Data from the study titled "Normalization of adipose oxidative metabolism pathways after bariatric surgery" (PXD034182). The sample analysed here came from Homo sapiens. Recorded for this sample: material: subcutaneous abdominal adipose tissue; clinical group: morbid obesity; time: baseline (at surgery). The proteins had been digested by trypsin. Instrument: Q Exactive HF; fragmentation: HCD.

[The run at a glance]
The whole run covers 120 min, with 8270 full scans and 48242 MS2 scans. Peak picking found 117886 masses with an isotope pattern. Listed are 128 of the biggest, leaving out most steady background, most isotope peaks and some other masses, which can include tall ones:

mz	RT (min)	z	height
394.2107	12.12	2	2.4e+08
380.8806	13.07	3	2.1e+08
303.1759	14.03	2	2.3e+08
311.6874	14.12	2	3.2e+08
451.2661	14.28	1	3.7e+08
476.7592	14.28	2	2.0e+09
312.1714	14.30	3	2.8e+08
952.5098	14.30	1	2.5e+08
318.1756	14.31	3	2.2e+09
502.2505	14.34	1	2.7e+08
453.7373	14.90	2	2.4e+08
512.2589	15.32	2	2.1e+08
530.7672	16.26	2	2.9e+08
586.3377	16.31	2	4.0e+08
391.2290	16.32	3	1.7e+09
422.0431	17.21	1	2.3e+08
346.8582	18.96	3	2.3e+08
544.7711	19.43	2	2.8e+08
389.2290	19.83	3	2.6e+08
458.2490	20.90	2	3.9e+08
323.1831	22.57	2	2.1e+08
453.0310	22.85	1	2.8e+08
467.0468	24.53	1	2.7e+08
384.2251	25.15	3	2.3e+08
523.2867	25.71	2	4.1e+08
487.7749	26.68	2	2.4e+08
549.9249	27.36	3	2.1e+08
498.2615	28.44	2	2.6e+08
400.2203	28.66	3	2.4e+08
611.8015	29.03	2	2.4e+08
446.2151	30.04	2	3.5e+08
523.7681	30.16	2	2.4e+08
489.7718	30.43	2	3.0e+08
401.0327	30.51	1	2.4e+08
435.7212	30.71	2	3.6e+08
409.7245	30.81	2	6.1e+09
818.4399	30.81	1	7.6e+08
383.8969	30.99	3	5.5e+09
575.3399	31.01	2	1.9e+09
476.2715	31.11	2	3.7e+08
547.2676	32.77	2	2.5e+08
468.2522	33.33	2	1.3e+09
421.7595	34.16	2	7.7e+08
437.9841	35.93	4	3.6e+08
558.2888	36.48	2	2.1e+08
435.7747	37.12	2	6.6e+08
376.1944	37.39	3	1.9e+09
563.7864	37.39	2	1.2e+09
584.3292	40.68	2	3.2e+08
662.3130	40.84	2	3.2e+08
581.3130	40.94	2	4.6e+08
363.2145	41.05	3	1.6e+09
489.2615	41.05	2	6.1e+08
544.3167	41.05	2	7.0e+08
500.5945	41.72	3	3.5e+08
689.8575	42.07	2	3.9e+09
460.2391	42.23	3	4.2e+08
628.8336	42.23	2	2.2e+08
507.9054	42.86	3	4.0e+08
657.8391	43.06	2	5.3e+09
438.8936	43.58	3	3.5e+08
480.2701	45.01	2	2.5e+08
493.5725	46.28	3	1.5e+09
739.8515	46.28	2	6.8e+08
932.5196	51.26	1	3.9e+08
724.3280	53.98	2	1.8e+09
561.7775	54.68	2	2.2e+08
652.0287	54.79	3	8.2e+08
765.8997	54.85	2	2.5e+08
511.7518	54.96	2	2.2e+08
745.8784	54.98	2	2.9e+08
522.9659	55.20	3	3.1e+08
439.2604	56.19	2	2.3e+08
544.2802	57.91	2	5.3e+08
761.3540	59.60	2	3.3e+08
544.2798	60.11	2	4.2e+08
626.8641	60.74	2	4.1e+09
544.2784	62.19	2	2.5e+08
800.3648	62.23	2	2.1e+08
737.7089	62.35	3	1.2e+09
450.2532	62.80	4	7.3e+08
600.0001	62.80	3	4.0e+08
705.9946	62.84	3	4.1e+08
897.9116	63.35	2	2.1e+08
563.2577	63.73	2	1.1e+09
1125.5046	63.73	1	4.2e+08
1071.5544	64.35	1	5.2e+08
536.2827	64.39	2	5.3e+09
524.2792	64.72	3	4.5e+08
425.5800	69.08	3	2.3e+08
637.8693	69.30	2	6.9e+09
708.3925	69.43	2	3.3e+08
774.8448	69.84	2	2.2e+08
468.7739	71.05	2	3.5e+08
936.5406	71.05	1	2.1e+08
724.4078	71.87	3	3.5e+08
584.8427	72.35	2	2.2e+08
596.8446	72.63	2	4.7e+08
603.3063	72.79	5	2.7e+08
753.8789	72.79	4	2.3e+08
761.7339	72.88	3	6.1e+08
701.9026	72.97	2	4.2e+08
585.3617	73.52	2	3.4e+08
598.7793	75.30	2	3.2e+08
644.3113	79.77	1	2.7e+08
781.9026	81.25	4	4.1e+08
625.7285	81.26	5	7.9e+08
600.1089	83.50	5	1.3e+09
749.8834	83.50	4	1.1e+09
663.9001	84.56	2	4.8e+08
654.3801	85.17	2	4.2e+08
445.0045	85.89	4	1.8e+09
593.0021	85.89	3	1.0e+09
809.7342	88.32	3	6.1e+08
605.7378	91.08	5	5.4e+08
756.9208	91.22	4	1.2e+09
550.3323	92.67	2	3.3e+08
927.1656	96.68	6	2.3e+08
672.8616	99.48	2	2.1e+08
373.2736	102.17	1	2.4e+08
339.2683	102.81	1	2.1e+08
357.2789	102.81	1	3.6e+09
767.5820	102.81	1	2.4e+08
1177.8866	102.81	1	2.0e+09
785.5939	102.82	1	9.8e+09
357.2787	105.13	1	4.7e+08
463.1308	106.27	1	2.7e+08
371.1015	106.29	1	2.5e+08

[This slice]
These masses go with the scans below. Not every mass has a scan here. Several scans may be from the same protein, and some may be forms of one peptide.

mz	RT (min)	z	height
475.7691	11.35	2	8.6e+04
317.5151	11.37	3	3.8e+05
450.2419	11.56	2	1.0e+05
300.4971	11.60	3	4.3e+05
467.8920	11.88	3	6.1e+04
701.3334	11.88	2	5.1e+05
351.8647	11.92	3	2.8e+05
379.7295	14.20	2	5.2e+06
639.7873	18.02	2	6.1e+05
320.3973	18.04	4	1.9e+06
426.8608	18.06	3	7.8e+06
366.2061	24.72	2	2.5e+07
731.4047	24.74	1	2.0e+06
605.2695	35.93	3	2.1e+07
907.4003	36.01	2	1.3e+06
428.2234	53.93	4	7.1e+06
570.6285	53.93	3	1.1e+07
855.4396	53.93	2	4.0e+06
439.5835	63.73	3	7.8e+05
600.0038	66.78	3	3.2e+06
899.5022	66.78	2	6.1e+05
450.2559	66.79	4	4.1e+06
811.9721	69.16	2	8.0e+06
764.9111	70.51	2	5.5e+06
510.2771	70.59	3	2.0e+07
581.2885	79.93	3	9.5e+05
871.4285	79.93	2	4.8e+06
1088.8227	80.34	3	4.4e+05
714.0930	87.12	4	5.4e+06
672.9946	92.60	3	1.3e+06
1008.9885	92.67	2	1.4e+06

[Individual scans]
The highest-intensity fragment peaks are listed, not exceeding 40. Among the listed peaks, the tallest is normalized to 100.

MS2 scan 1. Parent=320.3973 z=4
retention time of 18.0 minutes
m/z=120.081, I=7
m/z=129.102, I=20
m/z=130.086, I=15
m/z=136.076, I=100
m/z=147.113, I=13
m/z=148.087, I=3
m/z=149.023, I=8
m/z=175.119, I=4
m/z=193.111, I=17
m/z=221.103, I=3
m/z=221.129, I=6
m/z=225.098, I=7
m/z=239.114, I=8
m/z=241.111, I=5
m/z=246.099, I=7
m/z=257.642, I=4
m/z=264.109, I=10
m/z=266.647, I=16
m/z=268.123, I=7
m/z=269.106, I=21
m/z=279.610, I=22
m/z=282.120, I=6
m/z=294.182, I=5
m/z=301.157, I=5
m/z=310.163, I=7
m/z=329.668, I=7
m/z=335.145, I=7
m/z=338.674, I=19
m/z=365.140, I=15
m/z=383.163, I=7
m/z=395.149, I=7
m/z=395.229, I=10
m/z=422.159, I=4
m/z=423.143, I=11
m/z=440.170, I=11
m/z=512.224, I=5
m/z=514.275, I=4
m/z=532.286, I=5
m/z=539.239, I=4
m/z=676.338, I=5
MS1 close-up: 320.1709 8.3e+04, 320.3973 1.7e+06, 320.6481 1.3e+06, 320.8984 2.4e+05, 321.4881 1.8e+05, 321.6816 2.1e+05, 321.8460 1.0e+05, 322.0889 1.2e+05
Match: HMNGYGSHTFK
Certainty: 0.99
Protein: Catalase (CAT, P04040)
Identified fragments: y1 147.113 | y2 294.182 | y3 395.229 | y4 532.286 | y4++ 266.647 | y5++ 310.163 | y6 676.338 | y6++ 338.674 | b2 269.106 | b4 440.170 | y1-H2O 129.102 | y1-NH3 130.086 | y4-H2O 514.275 | y4-H2O++ 257.642 | y5-H2O++ 301.157 | y6-H2O++ 329.668 | b3-H2O 365.140 | b4-H2O 422.159 | b4-NH3 423.143 | a2 241.111 | HT-H2O internal 221.103 | SH internal 225.098 | HT internal 239.114 | GSH-H2O internal 264.109 | GSH internal 282.120 | immonium F 120.081 | immonium Y 136.076

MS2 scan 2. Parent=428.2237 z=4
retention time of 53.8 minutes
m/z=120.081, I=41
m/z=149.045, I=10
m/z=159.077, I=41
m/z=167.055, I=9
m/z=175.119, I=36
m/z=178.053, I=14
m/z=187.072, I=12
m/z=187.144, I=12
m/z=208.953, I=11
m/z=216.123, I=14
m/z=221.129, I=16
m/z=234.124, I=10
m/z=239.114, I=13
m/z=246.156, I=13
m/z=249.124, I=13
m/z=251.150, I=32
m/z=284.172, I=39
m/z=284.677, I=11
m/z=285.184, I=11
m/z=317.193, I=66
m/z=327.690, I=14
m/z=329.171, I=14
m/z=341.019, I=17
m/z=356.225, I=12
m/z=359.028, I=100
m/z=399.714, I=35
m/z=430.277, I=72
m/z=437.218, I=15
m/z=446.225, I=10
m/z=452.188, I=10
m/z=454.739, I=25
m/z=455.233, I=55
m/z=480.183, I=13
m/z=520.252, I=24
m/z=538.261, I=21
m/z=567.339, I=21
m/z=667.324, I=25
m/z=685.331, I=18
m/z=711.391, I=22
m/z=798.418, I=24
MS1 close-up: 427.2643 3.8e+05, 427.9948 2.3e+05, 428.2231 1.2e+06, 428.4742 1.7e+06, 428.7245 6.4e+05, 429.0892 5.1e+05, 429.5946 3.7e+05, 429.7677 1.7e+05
Match: N[Deamidated]AIHTFVQSGSHLAAR
Certainty: 0.98
Protein: Catalase (CAT, P04040)
Identified fragments: y1 175.119 | y2 246.156 | y3 317.193 | y4 430.277 | y5 567.339 | y5++ 284.172 | y6++ 327.690 | y7 711.391 | y8 798.418 | y8++ 399.714 | b2 187.072 | b4 437.218 | b5 538.261 | b6 685.331 | y9-H2O++ 454.739 | y9-NH3++ 455.233 | b5-H2O 520.252 | b6-H2O 667.324 | a2 159.077 | TF-CO internal 221.129 | HT internal 239.114 | TF internal 249.124 | IH internal 251.150 | immonium F 120.081

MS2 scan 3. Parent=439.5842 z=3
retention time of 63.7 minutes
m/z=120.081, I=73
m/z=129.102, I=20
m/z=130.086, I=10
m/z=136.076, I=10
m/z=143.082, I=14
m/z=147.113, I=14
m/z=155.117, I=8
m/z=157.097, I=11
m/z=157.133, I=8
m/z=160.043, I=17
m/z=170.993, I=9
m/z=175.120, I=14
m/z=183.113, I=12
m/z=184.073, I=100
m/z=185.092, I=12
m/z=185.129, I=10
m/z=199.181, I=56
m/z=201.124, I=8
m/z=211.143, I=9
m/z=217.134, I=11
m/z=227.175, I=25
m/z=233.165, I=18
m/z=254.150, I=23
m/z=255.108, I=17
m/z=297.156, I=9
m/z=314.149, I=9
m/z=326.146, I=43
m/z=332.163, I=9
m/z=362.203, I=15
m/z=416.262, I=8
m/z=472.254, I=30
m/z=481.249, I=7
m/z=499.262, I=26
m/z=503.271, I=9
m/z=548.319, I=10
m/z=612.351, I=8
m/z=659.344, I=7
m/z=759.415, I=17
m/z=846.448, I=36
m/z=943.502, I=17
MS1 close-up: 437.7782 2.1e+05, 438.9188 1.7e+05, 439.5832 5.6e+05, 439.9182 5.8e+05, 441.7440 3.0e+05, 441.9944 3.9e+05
Match: ILFPSFIHSQK
Certainty: 0.50
Runners-up: LLFPSFIHSQK, 0.50
Leucine and isoleucine cannot be told apart here.
Protein: Catalase (CAT, P04040)
Identified fragments (first sequence): y1 147.113 | y3 362.203 | y4 499.262 | y5 612.351 | y6 759.415 | y7 846.448 | y8 943.502 | y8++ 472.254 | b2 227.175 | y1-H2O 129.102 | y1-NH3 130.086 | y4-H2O 481.249 | a2 199.181 | PS-CO internal 157.097 | PS internal 185.092 | FPS-H2O internal 314.149 | FPS internal 332.163 | immonium F 120.081

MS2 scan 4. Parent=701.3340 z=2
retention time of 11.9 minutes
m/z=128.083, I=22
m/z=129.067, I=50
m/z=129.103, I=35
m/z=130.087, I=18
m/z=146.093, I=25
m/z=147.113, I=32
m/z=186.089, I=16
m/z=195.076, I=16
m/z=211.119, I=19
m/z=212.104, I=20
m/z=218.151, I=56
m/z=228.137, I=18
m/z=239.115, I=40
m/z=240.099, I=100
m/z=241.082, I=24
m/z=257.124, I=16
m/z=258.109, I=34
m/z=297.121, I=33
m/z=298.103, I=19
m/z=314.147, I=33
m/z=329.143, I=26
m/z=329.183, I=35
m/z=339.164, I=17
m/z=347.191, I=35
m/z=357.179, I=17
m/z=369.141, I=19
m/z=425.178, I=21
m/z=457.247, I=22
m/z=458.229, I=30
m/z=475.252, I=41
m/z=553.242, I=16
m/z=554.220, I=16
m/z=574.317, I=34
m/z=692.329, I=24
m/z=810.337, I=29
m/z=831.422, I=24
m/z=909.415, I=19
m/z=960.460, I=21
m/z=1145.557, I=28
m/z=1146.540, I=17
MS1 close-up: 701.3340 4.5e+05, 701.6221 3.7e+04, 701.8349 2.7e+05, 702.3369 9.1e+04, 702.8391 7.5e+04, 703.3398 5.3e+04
Match: QQGQEEQVQEAK
Certainty: 0.99
Protein: Ankyrin-1 (ANK1, P16157)
Identified fragments: y1 147.113 | y2 218.151 | y3 347.191 | y4 475.252 | y5 574.317 | y7 831.422 | y8 960.460 | y10 1145.557 | b2 257.124 | b3 314.147 | y1-H2O 129.103 | y1-NH3 130.087 | y3-H2O 329.183 | y4-H2O 457.247 | y4-NH3 458.229 | b2-H2O 239.115 | b2-NH3 240.099 | b3-NH3 297.121 | b4-NH3 425.178 | b5-H2O 553.242 | b5-NH3 554.220 | b7-H2O 810.337 | b8-H2O 909.415 | p-H2O++ 692.329 | QG internal 186.089 | QV internal 228.137 | QE internal 258.109 | EQV-H2O internal 339.164 | EQV internal 357.179

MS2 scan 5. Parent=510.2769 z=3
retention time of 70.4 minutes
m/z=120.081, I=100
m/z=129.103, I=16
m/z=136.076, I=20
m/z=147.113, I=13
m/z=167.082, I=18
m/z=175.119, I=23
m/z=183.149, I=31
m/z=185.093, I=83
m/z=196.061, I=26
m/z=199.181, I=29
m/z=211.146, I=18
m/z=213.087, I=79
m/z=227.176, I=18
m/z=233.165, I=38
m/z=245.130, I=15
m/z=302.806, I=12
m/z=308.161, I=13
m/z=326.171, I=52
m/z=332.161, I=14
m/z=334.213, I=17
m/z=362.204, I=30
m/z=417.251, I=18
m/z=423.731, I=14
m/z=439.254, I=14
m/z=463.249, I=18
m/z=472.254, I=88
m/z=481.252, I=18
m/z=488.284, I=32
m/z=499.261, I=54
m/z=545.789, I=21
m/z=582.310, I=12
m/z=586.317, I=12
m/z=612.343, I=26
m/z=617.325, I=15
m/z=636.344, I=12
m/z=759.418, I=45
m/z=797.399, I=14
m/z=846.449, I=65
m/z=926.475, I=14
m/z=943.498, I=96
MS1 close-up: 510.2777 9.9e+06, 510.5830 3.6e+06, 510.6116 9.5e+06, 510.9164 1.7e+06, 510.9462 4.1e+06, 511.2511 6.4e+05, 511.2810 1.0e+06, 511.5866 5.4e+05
Match: DPILFPSFIHSQK
Certainty: 0.99
Protein: Catalase (CAT, P04040)
Identified fragments: y1 147.113 | y3 362.204 | y4 499.261 | y5 612.343 | y6 759.418 | y7 846.449 | y7++ 423.731 | y8 943.498 | y8++ 472.254 | y9++ 545.789 | b2 213.087 | b3 326.171 | b4 439.254 | b5 586.317 | y1-H2O 129.103 | y4-H2O 481.252 | y8-NH3 926.475 | y8-H2O++ 463.249 | b3-H2O 308.161 | a2 185.093 | PI-CO internal 183.149 | IL-CO internal 199.181 | PI internal 211.146 | IL internal 227.176 | FP internal 245.130 | FPS internal 332.161 | immonium F 120.081

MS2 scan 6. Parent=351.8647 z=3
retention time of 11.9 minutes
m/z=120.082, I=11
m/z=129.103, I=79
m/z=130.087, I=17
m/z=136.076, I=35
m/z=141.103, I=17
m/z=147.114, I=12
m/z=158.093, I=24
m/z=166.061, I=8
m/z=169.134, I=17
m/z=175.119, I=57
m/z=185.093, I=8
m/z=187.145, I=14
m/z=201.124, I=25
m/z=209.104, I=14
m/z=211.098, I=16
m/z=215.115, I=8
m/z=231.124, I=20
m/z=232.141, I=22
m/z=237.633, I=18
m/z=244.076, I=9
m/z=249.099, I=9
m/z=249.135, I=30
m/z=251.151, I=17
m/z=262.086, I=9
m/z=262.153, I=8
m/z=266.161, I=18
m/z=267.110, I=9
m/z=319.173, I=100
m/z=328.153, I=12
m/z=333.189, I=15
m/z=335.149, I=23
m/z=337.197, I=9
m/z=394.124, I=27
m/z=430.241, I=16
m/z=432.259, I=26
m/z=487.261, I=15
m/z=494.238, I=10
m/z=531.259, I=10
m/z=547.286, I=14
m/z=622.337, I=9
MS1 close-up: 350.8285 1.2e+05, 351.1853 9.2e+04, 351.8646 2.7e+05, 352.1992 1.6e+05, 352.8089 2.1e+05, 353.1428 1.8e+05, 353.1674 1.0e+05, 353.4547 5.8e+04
Match: KHLQDLSGR
Certainty: 0.99
Protein: Alpha-2-macroglobulin receptor-associated protein (LRPAP1, P30533)
Identified fragments: y1 175.119 | y2 232.141 | y3 319.173 | y4 432.259 | y5 547.286 | b2 266.161 | b5 622.337 | y1-NH3 158.093 | y2-NH3 215.115 | b2-NH3 249.135 | HLQD internal 494.238

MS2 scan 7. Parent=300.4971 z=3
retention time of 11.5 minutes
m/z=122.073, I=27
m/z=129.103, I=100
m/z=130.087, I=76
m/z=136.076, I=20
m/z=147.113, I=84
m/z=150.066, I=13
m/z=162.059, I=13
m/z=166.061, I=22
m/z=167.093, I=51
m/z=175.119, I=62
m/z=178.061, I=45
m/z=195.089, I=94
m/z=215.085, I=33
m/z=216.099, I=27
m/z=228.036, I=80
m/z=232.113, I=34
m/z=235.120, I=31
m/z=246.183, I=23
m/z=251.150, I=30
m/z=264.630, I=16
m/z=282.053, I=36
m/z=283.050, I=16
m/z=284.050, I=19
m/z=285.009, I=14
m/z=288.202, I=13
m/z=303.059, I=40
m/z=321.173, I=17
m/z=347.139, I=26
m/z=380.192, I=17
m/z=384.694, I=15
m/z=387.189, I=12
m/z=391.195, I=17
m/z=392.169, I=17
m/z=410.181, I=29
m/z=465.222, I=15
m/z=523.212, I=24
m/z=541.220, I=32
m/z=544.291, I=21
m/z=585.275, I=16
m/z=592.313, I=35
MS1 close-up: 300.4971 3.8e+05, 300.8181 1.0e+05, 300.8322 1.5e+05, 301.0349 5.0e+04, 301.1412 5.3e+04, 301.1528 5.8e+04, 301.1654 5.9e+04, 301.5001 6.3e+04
Match: IGHTNMVK
Certainty: 0.90
Protein: Ankyrin-1 (ANK1, P16157)
Identified fragments: y1 147.113 | y2 246.183 | y5 592.313 | y1-H2O 129.103 | y1-NH3 130.087 | y7-H2O++ 384.694

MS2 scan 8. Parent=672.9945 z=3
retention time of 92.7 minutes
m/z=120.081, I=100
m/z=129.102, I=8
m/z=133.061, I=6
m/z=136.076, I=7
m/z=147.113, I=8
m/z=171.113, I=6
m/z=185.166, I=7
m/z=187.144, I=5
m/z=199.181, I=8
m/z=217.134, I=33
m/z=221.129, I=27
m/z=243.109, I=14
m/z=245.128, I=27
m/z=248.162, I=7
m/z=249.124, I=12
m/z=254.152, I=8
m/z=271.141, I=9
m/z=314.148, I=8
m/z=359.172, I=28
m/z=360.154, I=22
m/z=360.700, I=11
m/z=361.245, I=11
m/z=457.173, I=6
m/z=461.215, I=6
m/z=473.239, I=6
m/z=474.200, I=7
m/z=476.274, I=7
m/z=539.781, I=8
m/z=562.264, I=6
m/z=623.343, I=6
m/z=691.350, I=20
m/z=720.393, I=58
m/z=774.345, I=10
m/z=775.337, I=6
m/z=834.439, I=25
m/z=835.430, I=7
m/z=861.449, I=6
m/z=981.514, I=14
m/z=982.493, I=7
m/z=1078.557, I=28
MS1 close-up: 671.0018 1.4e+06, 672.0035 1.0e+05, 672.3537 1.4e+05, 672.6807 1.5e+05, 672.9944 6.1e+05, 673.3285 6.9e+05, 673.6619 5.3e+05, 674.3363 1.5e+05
Match: TFNQAETFPFNPFDLTK
Certainty: 0.99
Protein: Catalase (CAT, P04040)
Identified fragments: y1 147.113 | y2 248.162 | y3 361.245 | y4 476.274 | y5 623.343 | y6 720.393 | y6++ 360.700 | y7 834.439 | y8 981.514 | y9 1078.557 | y9++ 539.781 | b2 249.124 | b5 562.264 | y1-H2O 129.102 | b4-NH3 474.200 | b7-H2O 774.345 | b7-NH3 775.337 | a2 221.129 | FP-CO internal 217.134 | NQ internal 243.109 | FP internal 245.128 | NQA internal 314.148 | PFN internal 359.172 | PFD internal 360.154 | FNQA internal 461.215 | PFDL internal 473.239 | immonium F 120.081

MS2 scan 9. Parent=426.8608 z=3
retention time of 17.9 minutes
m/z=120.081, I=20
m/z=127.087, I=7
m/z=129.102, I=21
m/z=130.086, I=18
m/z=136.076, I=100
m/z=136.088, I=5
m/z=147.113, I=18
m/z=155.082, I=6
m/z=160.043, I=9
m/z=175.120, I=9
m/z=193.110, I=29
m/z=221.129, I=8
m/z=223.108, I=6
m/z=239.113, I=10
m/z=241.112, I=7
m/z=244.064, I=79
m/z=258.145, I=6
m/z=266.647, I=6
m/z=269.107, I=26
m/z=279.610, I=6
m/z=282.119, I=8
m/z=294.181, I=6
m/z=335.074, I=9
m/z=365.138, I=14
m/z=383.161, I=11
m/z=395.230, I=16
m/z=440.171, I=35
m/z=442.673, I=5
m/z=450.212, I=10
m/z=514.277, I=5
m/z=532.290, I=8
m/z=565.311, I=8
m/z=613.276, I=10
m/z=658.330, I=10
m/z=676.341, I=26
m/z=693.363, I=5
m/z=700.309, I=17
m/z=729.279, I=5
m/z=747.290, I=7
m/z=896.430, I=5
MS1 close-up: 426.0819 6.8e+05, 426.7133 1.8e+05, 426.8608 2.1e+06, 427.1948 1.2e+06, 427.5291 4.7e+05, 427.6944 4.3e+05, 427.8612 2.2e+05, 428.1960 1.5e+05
Same neutral mass as scan 1, in a different charge state and at about the same time. The peaks in common include that scan's b2, b4, y1, y2, y3, y4, y4++ and y6.
Match: HMNGYGSHTFK
Certainty: 0.99
Protein: Catalase (CAT, P04040)
Identified fragments: y1 147.113 | y2 294.181 | y3 395.230 | y4 532.290 | y4++ 266.647 | y6 676.341 | y8 896.430 | b2 269.107 | b4 440.171 | b7 747.290 | b8++ 442.673 | y1-H2O 129.102 | y1-NH3 130.086 | y4-H2O 514.277 | y6-H2O 658.330 | b3-H2O 365.138 | b7-H2O 729.279 | a2 241.112 | HT internal 239.113 | GSH internal 282.119 | immonium F 120.081 | immonium Y 136.076

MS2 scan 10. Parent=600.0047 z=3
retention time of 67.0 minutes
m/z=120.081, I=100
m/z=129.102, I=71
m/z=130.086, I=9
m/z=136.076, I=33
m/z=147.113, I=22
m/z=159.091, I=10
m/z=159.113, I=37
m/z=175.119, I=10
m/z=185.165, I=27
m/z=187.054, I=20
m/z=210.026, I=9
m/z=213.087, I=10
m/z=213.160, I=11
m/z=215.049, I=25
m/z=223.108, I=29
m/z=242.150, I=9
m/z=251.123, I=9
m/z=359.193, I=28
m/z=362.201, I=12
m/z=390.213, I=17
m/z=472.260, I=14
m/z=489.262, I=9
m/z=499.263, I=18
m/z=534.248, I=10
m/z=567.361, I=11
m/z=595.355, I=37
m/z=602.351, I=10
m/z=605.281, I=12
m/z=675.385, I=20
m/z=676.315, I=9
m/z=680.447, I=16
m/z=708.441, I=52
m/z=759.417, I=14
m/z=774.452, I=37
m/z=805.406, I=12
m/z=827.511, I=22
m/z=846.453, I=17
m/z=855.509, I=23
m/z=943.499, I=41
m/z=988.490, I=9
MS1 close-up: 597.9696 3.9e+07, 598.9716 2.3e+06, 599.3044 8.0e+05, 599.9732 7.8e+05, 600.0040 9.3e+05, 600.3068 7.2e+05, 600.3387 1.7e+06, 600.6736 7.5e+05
Relative to scan 5, the neutral mass is about 269.18 Da heavier. The peaks in common include scan 5's y1, y3, y4, y6, y7, y8 and y8++. Shifted by that mass: that scan's b3 to 595.355 (b5 here), b4 to 708.441 (b6 here), b5 to 855.509 (b7 here).
Match: IRDPILFPSFIHSQK
Certainty: 0.99
Protein: Catalase (CAT, P04040)
Identified fragments: y1 147.113 | y3 362.201 | y4 499.263 | y6 759.417 | y7 846.453 | y8 943.499 | y8++ 472.260 | b5 595.355 | b6 708.441 | b7 855.509 | y1-H2O 129.102 | y1-NH3 130.086 | a5 567.361 | a6 680.447 | a7 827.511 | DP internal 213.087 | immonium F 120.081

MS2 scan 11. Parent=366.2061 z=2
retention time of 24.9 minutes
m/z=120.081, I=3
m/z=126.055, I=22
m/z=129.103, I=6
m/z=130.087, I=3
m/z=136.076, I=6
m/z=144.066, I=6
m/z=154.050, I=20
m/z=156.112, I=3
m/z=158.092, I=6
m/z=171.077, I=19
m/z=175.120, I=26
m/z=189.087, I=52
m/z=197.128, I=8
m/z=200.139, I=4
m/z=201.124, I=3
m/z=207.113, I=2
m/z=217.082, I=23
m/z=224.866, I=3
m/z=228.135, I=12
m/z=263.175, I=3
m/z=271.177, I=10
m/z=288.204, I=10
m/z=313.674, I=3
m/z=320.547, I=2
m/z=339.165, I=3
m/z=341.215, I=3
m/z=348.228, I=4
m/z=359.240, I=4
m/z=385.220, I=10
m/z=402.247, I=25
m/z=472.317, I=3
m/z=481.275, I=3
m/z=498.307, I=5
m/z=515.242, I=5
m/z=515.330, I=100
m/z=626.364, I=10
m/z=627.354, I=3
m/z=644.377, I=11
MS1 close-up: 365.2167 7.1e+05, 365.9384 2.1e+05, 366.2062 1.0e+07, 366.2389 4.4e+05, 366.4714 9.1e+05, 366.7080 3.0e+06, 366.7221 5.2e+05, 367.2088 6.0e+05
Match: STSPLAR
Certainty: 0.85
Protein: Cone cGMP-specific 3',5'-cyclic phosphodiesterase subunit alpha' (PDE6C, P51160)
Identified fragments: y1 175.120 | y3 359.240 | y6 644.377 | b2 189.087 | y1-NH3 158.092 | y6-H2O 626.364 | y6-NH3 627.354 | b2-H2O 171.077

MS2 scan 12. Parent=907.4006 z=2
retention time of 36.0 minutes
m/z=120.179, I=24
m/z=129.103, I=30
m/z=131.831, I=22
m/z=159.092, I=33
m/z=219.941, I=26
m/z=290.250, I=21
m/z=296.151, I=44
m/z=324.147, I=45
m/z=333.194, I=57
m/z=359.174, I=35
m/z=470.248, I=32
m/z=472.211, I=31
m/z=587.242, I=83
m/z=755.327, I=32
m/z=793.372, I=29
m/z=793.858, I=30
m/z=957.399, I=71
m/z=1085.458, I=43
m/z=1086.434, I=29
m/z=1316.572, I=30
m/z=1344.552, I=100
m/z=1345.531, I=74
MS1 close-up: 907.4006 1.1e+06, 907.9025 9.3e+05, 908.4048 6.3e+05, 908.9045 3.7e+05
Match: [Acetyl]-ADSRDPASDQMQHWK
Certainty: 0.99
Protein: Catalase (CAT, P04040)
Identified fragments: y2 333.194 | y3 470.248 | y13++ 793.372 | b4 472.211 | b5 587.242 | b7 755.327 | b9 957.399 | b10 1085.458 | b12 1344.552 | y1-H2O 129.103 | HW-CO internal 296.151 | HW internal 324.147 | immonium W 159.092

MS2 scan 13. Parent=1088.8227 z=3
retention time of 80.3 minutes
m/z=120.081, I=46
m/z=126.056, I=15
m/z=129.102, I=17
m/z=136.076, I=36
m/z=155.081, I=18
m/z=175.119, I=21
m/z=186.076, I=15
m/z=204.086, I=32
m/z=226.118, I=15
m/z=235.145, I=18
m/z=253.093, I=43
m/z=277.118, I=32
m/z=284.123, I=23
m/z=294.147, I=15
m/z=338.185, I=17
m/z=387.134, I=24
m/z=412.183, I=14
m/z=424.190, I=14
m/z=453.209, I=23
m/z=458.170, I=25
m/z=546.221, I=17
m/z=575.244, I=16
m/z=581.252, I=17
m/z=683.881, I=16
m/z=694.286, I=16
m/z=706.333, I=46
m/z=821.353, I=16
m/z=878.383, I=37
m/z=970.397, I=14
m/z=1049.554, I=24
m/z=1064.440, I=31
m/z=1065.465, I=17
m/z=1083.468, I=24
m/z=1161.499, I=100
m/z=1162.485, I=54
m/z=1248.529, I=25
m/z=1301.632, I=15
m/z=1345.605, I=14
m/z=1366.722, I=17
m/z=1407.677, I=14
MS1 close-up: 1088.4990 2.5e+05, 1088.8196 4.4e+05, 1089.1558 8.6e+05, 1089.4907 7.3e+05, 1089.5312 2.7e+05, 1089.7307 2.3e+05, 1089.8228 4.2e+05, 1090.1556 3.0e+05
Match: VYPGEQYTYMLLATEEQSPGEGDGNC[Carbamidomethyl]VTR
Certainty: 0.90
Protein: Ceruloplasmin (CP, P00450)
Identified fragments: y1 175.119 | y6 706.333 | y7 821.353 | y8 878.383 | y10 1064.440 | y11 1161.499 | y11++ 581.252 | y12 1248.529 | b11 1345.605 | b9-H2O 1083.468 | a2 235.145 | PGE internal 284.123 | PGEQ internal 412.183 | PGEQY internal 575.244 | immonium Y 136.076

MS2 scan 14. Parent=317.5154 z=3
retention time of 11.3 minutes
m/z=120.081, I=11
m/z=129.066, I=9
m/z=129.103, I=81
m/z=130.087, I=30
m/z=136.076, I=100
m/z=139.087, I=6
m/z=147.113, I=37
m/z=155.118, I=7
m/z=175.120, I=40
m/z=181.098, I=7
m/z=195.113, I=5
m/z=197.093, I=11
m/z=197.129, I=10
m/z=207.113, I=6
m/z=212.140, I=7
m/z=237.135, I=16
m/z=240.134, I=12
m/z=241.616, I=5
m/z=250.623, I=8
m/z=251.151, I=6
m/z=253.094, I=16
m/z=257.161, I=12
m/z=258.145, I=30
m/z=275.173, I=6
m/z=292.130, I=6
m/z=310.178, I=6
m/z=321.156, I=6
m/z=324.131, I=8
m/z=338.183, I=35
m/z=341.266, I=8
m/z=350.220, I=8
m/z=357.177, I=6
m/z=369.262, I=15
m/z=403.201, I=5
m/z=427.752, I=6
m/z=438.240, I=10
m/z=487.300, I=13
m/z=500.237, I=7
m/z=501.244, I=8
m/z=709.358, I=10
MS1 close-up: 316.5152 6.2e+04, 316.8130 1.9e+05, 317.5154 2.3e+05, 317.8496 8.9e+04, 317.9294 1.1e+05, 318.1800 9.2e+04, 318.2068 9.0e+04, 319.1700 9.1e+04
Match: LKAEAYQK
Certainty: 0.99
Protein: Flotillin-2 (FLOT2, Q14254)
Identified fragments: y1 147.113 | y2 275.173 | y3 438.240 | y6 709.358 | y1-H2O 129.103 | y1-NH3 130.087 | y2-H2O 257.161 | y2-NH3 258.145 | immonium Y 136.076

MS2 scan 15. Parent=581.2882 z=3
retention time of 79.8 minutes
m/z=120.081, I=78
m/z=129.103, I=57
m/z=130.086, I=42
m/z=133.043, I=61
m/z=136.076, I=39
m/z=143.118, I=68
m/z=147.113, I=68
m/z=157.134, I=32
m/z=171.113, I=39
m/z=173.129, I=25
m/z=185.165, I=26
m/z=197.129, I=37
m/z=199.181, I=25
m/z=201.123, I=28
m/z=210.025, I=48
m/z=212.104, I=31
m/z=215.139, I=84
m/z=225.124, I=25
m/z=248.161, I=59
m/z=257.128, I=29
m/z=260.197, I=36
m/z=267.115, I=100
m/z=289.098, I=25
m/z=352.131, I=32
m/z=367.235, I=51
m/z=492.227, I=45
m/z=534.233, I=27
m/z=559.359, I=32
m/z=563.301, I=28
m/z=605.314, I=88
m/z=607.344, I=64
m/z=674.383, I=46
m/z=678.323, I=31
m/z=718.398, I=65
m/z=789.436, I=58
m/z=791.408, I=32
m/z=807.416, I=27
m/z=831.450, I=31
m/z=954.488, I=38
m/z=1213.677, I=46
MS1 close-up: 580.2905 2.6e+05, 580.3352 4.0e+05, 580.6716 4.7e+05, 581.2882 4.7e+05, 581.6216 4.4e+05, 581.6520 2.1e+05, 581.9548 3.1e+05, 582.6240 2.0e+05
Match: MYGISLC[Carbamidomethyl]QAILDETK
Certainty: 0.99
Protein: Annexin A1 (ANXA1, P04083)
Identified fragments: y1 147.113 | y2 248.161 | y4 492.227 | y5 605.314 | y6 718.398 | y7 789.436 | b3 352.131 | y1-H2O 129.103 | y1-NH3 130.086 | b5-H2O 534.233 | a2 267.115 | immonium C(cam) 133.043 | immonium Y 136.076

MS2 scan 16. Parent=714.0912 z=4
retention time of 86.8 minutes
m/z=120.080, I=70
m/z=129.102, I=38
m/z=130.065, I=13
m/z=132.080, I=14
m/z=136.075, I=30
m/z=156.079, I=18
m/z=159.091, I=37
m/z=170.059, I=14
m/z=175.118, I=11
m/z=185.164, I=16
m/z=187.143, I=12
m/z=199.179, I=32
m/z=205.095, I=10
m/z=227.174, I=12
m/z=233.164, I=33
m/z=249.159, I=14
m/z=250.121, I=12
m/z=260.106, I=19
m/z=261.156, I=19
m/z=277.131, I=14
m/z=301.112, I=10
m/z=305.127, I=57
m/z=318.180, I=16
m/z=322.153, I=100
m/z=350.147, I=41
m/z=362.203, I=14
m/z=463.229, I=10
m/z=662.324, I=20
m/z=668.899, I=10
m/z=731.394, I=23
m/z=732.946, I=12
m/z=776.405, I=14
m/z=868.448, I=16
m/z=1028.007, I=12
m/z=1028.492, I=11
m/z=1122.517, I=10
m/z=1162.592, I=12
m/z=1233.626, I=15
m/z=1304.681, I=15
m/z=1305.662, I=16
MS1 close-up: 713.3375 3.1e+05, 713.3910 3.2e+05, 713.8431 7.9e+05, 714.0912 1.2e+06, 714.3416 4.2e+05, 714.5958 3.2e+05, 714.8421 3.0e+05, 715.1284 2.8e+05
Match: WYLFGMGN[Deamidated]EVDVHAAFFHGQALTNK
Certainty: 0.80
Protein: Ceruloplasmin (CP, P00450), if the peptide is right
Identified fragments: y2 261.156 | y3 362.203 | y7 731.394 | y8 868.448 | y10 1162.592 | y11 1233.626 | y12 1304.681 | y19++ 1028.492 | y21++ 1122.517 | b2 350.147 | b3 463.229 | y1-H2O 129.102 | a2 322.153 | FG internal 205.095 | LFG internal 318.180 | immonium F 120.080 | immonium Y 136.075 | immonium W 159.091

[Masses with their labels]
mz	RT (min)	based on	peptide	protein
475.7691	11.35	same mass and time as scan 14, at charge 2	LKAEAYQK	FLOT2
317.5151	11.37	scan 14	LKAEAYQK	FLOT2
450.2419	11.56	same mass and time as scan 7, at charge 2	IGHTNMVK	ANK1
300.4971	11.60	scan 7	IGHTNMVK	ANK1
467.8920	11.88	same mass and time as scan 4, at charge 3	QQGQEEQVQEAK	ANK1
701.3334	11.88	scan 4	QQGQEEQVQEAK	ANK1
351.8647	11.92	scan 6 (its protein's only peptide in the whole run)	KHLQDLSGR	LRPAP1 (rests on one peptide)
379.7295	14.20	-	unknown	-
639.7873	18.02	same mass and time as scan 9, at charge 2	HMNGYGSHTFK	CAT
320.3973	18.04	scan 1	HMNGYGSHTFK	CAT
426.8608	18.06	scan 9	HMNGYGSHTFK	CAT
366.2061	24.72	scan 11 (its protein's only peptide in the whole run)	STSPLAR	PDE6C (rests on one peptide)
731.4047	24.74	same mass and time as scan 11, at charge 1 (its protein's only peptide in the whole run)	STSPLAR	PDE6C (rests on one peptide)
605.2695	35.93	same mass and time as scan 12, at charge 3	[Acetyl]-ADSRDPASDQMQHWK	CAT
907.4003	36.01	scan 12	[Acetyl]-ADSRDPASDQMQHWK	CAT
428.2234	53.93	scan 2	N[Deamidated]AIHTFVQSGSHLAAR	CAT
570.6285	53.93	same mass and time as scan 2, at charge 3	N[Deamidated]AIHTFVQSGSHLAAR	CAT
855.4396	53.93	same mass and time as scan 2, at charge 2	N[Deamidated]AIHTFVQSGSHLAAR	CAT
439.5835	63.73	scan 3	ILFPSFIHSQK (I or L uncertain)	CAT
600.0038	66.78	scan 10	IRDPILFPSFIHSQK	CAT
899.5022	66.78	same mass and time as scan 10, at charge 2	IRDPILFPSFIHSQK	CAT
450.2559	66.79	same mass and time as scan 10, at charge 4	IRDPILFPSFIHSQK	CAT
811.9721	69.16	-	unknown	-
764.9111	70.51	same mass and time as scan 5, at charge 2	DPILFPSFIHSQK	CAT
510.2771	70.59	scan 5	DPILFPSFIHSQK	CAT
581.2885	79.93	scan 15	MYGISLC[Carbamidomethyl]QAILDETK	ANXA1
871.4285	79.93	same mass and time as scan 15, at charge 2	MYGISLC[Carbamidomethyl]QAILDETK	ANXA1
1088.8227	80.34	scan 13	VYPGEQYTYMLLATEEQSPGEGDGNC[Carbamidomethyl]VTR	CP
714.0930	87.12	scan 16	WYLFGMGN[Deamidated]EVDVHAAFFHGQALTNK (uncertain)	CP, if the peptide is right
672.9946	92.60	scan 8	TFNQAETFPFNPFDLTK	CAT
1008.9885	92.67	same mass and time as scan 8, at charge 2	TFNQAETFPFNPFDLTK	CAT

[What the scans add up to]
- Scans 1, 2, 3, 5, 8, 9, 10 and 12: 7 peptides of Catalase (CAT, P04040). These scans cover residues 2-16, 155-169, 211-221, 285-301 and 507-522 of its 527 residues.
- Scans 4 and 7: 2 peptides of Ankyrin-1 (ANK1, P16157). These scans cover residues 480-487 and 1779-1790 of its 1881 residues.